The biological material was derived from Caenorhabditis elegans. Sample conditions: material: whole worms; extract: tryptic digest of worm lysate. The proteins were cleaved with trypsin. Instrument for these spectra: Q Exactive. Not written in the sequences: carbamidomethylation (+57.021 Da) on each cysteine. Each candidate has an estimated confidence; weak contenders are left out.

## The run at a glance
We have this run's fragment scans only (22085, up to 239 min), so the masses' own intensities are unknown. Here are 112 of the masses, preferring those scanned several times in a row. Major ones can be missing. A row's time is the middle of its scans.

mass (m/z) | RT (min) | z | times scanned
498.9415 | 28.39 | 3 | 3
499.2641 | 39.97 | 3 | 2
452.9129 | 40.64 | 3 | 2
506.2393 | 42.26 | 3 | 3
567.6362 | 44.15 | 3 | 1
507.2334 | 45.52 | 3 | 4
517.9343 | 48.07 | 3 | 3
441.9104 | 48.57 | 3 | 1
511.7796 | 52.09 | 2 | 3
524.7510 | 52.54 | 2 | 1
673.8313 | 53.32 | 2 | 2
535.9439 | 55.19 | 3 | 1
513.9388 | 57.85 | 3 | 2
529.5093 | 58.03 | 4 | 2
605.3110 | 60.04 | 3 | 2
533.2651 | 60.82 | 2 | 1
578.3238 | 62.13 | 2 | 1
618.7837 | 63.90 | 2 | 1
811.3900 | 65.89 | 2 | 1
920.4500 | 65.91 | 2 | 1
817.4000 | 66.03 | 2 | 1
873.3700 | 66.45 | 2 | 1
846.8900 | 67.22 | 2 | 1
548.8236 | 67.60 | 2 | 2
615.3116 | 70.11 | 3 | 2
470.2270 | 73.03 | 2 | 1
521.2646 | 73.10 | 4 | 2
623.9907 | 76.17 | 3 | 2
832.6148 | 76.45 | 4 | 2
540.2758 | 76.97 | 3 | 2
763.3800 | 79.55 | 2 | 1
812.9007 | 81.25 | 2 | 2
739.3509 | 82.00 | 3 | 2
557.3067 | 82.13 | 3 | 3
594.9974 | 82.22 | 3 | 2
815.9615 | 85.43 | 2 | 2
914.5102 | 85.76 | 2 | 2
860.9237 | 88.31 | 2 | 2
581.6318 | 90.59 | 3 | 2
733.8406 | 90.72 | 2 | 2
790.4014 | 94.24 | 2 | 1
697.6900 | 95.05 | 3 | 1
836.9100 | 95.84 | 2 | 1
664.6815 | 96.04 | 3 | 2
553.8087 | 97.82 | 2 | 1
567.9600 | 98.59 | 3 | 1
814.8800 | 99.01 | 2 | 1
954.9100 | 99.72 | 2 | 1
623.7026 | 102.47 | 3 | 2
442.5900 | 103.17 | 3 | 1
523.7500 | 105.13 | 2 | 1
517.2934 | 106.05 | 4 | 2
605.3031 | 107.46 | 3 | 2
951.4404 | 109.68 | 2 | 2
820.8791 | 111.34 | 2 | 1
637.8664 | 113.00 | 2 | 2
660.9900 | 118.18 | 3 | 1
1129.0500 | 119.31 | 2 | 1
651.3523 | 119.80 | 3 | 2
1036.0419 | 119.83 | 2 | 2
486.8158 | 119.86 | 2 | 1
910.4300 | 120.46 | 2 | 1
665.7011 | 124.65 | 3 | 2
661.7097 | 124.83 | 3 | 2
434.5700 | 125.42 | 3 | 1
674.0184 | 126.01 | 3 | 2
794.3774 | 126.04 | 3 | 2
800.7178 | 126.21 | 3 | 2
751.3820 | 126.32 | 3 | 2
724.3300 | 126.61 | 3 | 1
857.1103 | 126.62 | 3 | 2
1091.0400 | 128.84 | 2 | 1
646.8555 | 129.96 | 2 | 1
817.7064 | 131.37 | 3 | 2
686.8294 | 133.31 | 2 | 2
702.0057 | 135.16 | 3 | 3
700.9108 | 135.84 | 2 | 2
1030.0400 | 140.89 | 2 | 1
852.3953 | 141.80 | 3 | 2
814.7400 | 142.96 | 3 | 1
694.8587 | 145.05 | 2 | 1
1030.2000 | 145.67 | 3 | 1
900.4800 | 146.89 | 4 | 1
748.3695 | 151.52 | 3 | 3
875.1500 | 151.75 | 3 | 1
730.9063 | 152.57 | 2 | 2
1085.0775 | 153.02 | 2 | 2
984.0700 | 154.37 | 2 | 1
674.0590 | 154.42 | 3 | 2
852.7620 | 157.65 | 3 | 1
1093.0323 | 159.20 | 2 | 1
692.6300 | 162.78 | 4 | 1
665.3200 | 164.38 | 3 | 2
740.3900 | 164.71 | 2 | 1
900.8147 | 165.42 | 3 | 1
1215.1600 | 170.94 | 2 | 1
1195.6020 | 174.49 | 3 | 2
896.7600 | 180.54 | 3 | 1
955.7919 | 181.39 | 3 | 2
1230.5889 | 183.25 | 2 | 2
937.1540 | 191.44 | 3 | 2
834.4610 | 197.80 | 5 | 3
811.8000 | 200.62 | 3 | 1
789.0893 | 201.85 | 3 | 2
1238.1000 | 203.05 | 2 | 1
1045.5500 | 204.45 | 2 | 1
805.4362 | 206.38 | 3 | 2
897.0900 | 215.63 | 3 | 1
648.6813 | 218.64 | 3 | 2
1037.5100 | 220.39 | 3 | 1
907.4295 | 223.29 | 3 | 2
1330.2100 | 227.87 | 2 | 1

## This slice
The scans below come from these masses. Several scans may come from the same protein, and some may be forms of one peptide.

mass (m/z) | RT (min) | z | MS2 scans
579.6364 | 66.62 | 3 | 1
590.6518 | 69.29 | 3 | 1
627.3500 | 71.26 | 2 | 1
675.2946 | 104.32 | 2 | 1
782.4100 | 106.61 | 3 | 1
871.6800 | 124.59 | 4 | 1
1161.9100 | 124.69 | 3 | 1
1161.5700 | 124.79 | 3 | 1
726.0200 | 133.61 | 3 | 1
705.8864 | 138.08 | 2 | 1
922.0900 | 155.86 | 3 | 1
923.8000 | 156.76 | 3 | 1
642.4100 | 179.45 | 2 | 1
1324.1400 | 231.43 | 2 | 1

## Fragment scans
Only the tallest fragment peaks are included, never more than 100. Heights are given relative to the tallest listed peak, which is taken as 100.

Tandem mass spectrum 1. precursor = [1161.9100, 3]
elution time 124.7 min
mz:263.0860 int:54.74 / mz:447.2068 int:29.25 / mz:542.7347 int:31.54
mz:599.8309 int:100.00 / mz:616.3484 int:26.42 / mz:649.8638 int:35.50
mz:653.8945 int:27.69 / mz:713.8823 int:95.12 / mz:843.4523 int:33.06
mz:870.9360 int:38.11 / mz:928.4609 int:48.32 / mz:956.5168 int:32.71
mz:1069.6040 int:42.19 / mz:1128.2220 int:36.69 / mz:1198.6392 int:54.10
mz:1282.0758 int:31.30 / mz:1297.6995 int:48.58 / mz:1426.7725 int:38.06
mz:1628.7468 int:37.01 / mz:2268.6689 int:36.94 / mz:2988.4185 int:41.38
Peak annotations: 263.0860 (y2); 447.2068 (y4); 599.8309 (b10++); 713.8823 (b12++); 843.4523 (b7); 870.9360 (b15++); 928.4609 (b16++); 956.5168 (b8); 1069.6040 (b9); 1198.6392 (b10); 1297.6995 (b11); 1426.7725 (b12); 1628.7468 (y28++)
Match: LIHQDHVLLEVEQGEDPTLCVHPNYVIADE with an M+1 precursor
How sure: 60%
Lower-ranked matches: LIHQDHVLLEVEQGEDPTLCVHPN(+0.98)YVIADE (prob. 30%)

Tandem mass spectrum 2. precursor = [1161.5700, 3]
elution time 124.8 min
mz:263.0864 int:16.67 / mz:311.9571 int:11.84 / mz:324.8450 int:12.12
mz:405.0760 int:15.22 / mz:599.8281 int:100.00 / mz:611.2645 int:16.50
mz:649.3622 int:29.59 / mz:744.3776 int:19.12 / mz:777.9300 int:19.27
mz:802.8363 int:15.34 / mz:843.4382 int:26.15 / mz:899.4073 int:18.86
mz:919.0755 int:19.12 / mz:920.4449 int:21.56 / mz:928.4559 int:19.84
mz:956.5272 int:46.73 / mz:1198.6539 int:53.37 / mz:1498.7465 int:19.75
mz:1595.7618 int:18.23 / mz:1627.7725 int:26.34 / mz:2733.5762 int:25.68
Peak annotations: 263.0864 (y2); 599.8281 (b10++); 649.3622 (b11++); 744.3776 (b6); 777.9300 (b13++); 843.4382 (b7); 920.4449 (y8); 928.4559 (b16++); 956.5272 (b8); 1198.6539 (b10); 1627.7725 (y14)
Match: LIHQDHVLLEVEQGEDPTLCVHPNYVIADE
How sure: 90%

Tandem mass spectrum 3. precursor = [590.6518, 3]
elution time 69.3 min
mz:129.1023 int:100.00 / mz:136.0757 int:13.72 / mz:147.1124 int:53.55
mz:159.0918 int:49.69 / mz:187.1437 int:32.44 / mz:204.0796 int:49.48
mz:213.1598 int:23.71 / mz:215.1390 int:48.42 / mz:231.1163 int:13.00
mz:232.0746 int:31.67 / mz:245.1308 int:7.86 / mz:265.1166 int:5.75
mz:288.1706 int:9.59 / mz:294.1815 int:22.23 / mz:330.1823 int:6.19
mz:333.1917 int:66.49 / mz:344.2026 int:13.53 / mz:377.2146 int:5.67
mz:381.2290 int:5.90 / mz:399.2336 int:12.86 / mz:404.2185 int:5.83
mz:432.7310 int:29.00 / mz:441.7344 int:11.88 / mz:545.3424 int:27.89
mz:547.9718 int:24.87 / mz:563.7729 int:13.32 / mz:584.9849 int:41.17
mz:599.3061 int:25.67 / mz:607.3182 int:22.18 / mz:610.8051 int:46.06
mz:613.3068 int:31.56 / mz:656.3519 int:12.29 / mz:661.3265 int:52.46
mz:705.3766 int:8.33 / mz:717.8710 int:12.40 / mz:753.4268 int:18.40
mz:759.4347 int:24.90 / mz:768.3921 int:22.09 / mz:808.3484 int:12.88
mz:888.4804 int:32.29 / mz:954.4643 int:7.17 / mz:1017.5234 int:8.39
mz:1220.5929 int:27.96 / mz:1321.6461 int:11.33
Peak annotations: 129.1023 (y1-H2O); 147.1124 (y1); 159.0918 (Imm-W); 213.1598 (int. VI); 215.1390 (a2); 333.1917 (y2); 377.2146 (b6++); 399.2336 (b3); 432.7310 (b7-H2O++); 441.7344 (b7++); 545.3424 (y4); 563.7729 (b9++); 607.3182 (b5-H2O); 613.3068 (b10++); 661.3265 (b11-NH3++); 753.4268 (b6); 759.4347 (y6); 888.4804 (y7); 1017.5234 (y8); 1321.6461 (b11-NH3)
Match: EIRPEKEEDVIVWK
How sure: 99%

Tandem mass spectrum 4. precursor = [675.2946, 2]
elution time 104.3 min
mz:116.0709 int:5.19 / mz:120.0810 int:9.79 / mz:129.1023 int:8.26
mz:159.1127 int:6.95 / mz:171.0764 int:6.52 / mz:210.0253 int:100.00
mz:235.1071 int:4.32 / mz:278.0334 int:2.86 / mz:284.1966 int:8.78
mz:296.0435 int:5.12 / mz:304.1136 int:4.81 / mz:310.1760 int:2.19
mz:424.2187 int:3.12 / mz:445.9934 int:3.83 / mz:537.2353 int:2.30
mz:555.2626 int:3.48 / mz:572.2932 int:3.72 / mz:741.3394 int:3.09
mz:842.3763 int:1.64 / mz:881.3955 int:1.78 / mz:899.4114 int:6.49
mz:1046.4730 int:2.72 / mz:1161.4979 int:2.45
Peak annotations: 120.0810 (Imm-F); 129.1023 (y1-H2O); 171.0764 (b2-H2O); 304.1136 (b3); 310.1760 (y2); 424.2187 (y3); 555.2626 (y4); 741.3394 (y5); 842.3763 (y6); 881.3955 (y7-H2O); 899.4114 (y7); 1046.4730 (y8); 1161.4979 (y9)
Match: STDFGTWMNYK
How sure: 99%

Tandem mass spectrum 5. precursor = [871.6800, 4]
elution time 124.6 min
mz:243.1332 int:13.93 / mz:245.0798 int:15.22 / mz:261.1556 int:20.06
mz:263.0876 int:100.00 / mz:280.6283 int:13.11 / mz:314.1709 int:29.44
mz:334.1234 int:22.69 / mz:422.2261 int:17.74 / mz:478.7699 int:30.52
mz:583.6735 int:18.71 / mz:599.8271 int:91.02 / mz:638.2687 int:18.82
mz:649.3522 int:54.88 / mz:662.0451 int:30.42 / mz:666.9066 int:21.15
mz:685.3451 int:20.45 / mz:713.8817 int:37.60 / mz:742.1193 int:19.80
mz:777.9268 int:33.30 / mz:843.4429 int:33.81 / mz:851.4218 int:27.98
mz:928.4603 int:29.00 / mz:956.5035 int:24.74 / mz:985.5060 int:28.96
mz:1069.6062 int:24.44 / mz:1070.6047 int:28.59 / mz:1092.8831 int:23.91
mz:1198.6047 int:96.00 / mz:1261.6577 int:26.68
Peak annotations: 243.1332 (int. LE); 245.0798 (y2-H2O); 263.0876 (y2); 334.1234 (y3); 422.2261 (b7++); 478.7699 (b8++); 599.8271 (b10++); 685.3451 (b18+++); 713.8817 (b12++); 777.9268 (b13++); 843.4429 (b7); 928.4603 (b16++); 1069.6062 (b9); 1070.6047 (b9 M+1)
Match: LIHQDHVLLEVEQGEDPTLCVHPNYVIADE with an M+1 precursor
How sure: 80%
Lower-ranked matches: LIHQDHVLLEVEQGEDPTLCVHPN(+0.98)YVIADE (prob. 10%)

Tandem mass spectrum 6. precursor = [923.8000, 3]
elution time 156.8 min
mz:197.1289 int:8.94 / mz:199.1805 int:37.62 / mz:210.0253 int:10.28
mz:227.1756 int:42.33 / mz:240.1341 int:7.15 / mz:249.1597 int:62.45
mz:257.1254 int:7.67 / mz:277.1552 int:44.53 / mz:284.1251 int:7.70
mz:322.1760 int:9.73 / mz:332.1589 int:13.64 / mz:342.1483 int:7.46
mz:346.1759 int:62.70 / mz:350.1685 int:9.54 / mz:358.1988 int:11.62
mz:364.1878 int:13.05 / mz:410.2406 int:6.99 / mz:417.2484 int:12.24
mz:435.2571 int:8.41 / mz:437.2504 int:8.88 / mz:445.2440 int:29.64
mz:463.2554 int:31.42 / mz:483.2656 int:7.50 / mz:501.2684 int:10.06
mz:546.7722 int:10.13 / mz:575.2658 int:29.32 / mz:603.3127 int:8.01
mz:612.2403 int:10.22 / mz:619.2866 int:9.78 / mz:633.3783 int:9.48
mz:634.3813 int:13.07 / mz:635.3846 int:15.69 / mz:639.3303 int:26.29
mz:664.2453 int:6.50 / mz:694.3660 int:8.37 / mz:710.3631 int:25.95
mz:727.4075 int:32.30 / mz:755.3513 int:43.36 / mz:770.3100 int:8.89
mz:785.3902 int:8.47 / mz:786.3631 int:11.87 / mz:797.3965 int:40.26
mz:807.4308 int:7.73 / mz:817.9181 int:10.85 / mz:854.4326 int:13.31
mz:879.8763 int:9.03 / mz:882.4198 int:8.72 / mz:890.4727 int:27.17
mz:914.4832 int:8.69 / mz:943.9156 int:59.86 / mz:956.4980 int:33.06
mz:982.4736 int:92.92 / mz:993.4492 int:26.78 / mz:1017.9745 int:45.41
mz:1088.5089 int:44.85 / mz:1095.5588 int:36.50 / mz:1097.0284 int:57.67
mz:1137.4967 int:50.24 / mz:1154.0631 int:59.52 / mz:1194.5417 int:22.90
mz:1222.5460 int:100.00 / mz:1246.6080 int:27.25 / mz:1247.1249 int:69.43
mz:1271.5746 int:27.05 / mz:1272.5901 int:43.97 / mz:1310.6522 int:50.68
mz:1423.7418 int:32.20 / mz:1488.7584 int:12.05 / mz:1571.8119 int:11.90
Peak annotations: 249.1597 (a2); 277.1552 (b2); 332.1589 (int. YSV-H2O); 346.1759 (b3-H2O); 350.1685 (int. YSV); 364.1878 (b3); 435.2571 (a4); 437.2504 (y3); 445.2440 (b4-H2O); 463.2554 (b4); 603.3127 (y11-H2O++); 612.2403 (int. PDDHF); 639.3303 (y5); 710.3631 (y6); 797.3965 (y7); 854.4326 (y15++); 982.4736 (y9); 1017.9745 (y18++); 1088.5089 (y20-NH3++); 1095.5588 (y10); 1097.0284 (y20++); 1246.6080 (y23++); 1310.6522 (y12); 1423.7418 (y13)
Match: IYSVLGTPDDHFISQLGQSAAMYVR with an M+1 precursor
How sure: 99%

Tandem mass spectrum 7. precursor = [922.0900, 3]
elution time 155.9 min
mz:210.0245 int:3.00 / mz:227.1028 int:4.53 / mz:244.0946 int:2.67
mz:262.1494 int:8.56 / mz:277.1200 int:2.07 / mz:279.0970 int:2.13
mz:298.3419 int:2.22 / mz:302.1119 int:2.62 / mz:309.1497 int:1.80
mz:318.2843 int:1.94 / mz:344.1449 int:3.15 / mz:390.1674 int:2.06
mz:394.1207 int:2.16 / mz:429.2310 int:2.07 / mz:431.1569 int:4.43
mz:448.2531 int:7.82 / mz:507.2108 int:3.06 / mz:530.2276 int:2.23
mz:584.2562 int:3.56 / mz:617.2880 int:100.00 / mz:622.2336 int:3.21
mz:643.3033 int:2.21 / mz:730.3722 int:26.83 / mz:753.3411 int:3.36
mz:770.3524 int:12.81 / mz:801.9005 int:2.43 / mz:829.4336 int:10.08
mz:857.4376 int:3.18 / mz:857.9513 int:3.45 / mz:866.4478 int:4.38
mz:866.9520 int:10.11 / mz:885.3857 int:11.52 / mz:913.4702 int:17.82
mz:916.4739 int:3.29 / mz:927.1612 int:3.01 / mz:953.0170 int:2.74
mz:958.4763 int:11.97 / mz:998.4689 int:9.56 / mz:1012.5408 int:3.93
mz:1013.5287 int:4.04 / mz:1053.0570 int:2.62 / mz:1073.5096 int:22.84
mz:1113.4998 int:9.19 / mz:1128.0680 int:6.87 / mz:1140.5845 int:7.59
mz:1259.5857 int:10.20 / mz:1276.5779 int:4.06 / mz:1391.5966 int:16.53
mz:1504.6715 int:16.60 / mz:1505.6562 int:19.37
Peak annotations: 227.1028 (int. PE); 262.1494 (y2); 279.0970 (int. DY); 302.1119 (int. WD); 309.1497 (y5++); 344.1449 (int. DLD); 394.1207 (int. DYD); 431.1569 (int. WDE); 507.2108 (int. DLDY); 530.2276 (int. DLWD); 584.2562 (b6); 617.2880 (y5); 730.3722 (y6); 753.3411 (b8-NH3); 770.3524 (b8); 829.4336 (y7); 885.3857 (b9); 958.4763 (y8); 998.4689 (b10); 1073.5096 (y9); 1113.4998 (b11); 1259.5857 (y10); 1276.5779 (b12); 1391.5966 (b13); 1504.6715 (b14)
Match: HGFGNASVDLDYDLWDEVIPEESR with an M+1 precursor
How sure: 99%

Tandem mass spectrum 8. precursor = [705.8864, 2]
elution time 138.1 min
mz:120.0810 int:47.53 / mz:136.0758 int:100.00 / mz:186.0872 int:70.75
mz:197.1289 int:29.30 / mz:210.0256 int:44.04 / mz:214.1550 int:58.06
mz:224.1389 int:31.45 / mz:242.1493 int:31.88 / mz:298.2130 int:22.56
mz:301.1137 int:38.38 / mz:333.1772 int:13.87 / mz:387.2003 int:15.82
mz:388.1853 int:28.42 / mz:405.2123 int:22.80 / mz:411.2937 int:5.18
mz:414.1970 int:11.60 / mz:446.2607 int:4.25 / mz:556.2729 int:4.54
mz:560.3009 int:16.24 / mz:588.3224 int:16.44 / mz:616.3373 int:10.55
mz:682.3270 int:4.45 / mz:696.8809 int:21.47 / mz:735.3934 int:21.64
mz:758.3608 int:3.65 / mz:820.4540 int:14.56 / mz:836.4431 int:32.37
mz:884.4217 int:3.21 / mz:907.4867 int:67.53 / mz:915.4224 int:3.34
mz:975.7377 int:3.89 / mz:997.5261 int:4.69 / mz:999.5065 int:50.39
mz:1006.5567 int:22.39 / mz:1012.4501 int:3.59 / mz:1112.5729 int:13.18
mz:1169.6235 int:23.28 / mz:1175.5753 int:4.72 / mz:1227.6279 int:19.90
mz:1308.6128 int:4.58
Peak annotations: 120.0810 (Imm-F); 136.0758 (Imm-Y); 214.1550 (a2); 224.1389 (b2-H2O); 242.1493 (b2); 333.1772 (y3); 387.2003 (b3-H2O); 388.1853 (b3-NH3); 405.2123 (b3); 446.2607 (y4); 560.3009 (y5); 696.8809 (p-H2O++); 820.4540 (y7); 907.4867 (y8); 1006.5567 (y9); 1169.6235 (y10)
Match: QLYVSLFNLDAK
How sure: 99%
Apparently also in the isolation window: NADIYTFWNIR/2 at m/z 706.85, with 186.0872 (b2); 301.1137 (b3); 414.1970 (b4); 588.3224 (y4); 735.3934 (y5); 836.4431 (y6); 999.5065 (y7)

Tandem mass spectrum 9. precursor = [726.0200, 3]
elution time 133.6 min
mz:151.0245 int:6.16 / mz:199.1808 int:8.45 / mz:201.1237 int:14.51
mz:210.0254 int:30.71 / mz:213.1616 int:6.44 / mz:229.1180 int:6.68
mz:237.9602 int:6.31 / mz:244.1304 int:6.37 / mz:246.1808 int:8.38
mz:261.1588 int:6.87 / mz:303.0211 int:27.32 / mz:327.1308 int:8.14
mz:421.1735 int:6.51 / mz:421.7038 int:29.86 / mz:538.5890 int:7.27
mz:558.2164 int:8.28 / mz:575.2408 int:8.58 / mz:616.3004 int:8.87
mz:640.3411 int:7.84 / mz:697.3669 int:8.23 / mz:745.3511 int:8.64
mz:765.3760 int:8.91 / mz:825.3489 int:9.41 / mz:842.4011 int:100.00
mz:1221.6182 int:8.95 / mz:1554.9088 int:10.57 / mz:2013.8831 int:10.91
Peak annotations: 213.1616 (int. IV); 261.1588 (int. FL); 421.7038 (y7++); 616.3004 (y5); 745.3511 (y6); 765.3760 (y13++); 842.4011 (y7)
Match: AFSEIVPDTNFLPETENPR
How sure: 60%

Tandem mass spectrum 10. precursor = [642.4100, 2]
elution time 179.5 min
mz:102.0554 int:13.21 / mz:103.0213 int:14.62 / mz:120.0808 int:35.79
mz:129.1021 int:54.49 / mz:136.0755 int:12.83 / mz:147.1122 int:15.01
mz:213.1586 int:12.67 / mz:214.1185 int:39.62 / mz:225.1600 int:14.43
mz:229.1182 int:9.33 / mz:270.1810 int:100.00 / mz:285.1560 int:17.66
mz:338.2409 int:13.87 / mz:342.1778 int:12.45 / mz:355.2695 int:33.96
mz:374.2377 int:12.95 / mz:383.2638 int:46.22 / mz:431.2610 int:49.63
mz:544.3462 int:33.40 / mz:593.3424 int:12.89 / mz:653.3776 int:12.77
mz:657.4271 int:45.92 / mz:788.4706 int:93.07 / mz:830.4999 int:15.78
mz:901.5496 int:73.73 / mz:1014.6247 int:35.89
Peak annotations: 129.1021 (y1-H2O); 147.1122 (y1); 213.1586 (int. VL); 214.1185 (int. GGV); 270.1810 (b3); 285.1560 (int. GGVA); 355.2695 (a4); 374.2377 (y4); 383.2638 (b4); 431.2610 (y5); 544.3462 (y6); 657.4271 (y7); 788.4706 (y8); 901.5496 (y9); 1014.6247 (y10)
Match: LGVLLMLLGGVAK
How sure: 99%

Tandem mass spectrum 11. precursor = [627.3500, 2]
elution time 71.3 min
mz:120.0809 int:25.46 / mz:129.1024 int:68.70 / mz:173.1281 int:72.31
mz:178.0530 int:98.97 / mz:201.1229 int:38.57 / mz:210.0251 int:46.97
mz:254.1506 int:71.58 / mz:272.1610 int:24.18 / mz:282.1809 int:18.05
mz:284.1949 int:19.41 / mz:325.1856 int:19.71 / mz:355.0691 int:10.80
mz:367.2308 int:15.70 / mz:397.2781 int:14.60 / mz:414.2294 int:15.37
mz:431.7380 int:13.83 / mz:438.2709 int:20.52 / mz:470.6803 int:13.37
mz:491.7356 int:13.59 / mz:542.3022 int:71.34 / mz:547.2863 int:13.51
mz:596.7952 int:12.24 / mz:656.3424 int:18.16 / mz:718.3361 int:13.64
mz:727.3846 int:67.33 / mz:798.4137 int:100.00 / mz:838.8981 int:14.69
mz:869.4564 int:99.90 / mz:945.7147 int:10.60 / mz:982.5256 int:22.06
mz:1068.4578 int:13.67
Peak annotations: 173.1281 (int. SI-CO); 201.1229 (int. SI); 254.1506 (b3-H2O); 272.1610 (b3); 367.2308 (b4-H2O); 438.2709 (b5-H2O); 542.3022 (y5); 656.3424 (y6); 727.3846 (y7); 798.4137 (y8); 869.4564 (y9); 982.5256 (y10)
Match: ASILAAANPVNGR
How sure: 99%

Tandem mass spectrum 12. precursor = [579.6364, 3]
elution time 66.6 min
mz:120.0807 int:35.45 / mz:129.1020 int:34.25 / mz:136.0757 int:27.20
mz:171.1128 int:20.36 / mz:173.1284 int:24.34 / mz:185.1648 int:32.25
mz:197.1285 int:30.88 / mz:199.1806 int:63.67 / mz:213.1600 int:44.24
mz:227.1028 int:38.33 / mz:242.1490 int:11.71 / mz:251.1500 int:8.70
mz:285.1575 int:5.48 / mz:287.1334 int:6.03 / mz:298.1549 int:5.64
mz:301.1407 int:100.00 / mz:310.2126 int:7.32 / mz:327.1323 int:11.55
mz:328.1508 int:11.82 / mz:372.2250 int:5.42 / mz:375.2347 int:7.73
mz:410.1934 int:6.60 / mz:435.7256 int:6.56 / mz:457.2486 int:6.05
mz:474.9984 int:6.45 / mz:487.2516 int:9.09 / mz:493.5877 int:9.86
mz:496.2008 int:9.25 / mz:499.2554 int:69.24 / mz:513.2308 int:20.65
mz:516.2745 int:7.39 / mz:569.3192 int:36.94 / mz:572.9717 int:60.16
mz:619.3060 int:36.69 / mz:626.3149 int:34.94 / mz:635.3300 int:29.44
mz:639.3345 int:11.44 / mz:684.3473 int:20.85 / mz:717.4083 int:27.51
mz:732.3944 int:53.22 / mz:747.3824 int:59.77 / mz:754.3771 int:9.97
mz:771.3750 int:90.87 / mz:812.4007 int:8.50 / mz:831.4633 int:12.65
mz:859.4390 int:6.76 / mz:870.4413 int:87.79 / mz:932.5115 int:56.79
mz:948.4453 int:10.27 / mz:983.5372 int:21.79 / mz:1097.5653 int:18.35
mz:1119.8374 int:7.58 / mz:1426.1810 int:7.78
Peak annotations: 242.1490 (b3); 285.1575 (y5++); 287.1334 (int. TAN); 328.1508 (int. PET); 375.2347 (y3); 435.7256 (y8++); 499.2554 (y14+++); 513.2308 (int. PETAN); 569.3192 (y5); 626.3149 (y12-H2O++); 635.3300 (y12++); 684.3473 (y6); 754.3771 (b8); 771.3750 (y7); 870.4413 (y8); 983.5372 (y9); 1097.5653 (y10)
Match: GALPETANIVSDGHTVR
How sure: 98%

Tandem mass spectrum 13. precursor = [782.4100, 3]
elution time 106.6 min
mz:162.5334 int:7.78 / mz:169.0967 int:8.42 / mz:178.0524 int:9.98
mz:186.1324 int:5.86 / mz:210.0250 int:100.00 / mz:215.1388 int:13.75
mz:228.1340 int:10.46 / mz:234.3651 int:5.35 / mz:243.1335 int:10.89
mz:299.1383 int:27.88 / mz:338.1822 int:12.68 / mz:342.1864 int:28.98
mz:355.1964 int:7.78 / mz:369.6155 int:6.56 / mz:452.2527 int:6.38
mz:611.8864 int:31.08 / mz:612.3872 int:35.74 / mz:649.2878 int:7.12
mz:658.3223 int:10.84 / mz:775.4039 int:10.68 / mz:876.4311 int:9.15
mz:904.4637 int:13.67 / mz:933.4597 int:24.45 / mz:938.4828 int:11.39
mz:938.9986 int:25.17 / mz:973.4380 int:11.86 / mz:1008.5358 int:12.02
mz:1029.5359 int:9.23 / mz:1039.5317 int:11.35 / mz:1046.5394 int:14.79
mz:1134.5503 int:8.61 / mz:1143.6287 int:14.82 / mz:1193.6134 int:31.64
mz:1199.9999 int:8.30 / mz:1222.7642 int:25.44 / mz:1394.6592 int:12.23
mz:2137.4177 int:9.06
Peak annotations: 215.1388 (a2); 243.1335 (b2); 355.1964 (int. PEK); 452.2527 (b4-H2O); 933.4597 (y7); 938.4828 (b8); 1039.5317 (b9); 1046.5394 (y8); 1193.6134 (y9)
Match: ELVQPEKNTIFINMQHLYK
How sure: 90%

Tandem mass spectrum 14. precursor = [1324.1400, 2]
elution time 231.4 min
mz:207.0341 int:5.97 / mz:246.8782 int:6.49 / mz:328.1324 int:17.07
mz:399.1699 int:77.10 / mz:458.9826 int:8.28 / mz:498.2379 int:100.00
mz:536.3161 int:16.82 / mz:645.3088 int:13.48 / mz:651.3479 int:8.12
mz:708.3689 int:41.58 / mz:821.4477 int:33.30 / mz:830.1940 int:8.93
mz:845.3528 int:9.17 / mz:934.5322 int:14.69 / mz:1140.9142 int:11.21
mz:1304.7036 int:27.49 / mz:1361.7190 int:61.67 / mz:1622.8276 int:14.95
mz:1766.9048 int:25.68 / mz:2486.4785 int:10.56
Peak annotations: none made
Match: unassigned
Some peaks fit a peptide that may have been co-isolated: CALAVFSMGSGGFGPSWILGDTFIR/2 at m/z 1323.65, with 536.3161 (y4); 651.3479 (y5); 708.3689 (y6); 821.4477 (y7); 934.5322 (y8); 1304.7036 (y11); 1361.7190 (y12); 1622.8276 (y15)

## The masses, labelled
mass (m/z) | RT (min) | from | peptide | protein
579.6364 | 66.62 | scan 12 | GALPETANIVSDGHTVR | chp-1
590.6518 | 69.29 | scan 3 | EIRPEKEEDVIVWK | chp-1
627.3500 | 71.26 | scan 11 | ASILAAANPVNGR | mcm-6
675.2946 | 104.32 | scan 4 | STDFGTWMNYK | chp-1
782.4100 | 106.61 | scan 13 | ELVQPEKNTIFINMQHLYK | mcm-6
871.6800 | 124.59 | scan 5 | LIHQDHVLLEVEQGEDPTLCVHPNYVIADE with an M+1 precursor (uncertain) | mcm-6
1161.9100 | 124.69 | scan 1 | LIHQDHVLLEVEQGEDPTLCVHPNYVIADE with an M+1 precursor (uncertain) | mcm-6
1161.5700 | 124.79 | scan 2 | LIHQDHVLLEVEQGEDPTLCVHPNYVIADE | mcm-6
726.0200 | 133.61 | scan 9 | AFSEIVPDTNFLPETENPR (uncertain) | kgb-1, if the peptide is right
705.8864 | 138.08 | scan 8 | QLYVSLFNLDAK | mcm-6
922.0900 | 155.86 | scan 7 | HGFGNASVDLDYDLWDEVIPEESR with an M+1 precursor | chp-1
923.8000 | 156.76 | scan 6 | IYSVLGTPDDHFISQLGQSAAMYVR with an M+1 precursor | kgb-1
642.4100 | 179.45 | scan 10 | LGVLLMLLGGVAK | mcm-6
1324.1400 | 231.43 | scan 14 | unknown | -

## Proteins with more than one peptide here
- Scans 1, 2, 5, 8, 10, 11 and 13: 5 peptides of DNA replication licensing factor mcm-6 (mcm-6, P34647). These scans cover residues 46-64, 108-119, 366-378, 498-510 and 781-810 of its 810 residues.
- Scans 3, 4, 7 and 12: 4 peptides of Cysteine and histidine-rich domain-containing protein 1 (chp-1, G5EEI8). These scans cover residues 51-61, 84-97, 240-256 and 261-284 of its 321 residues.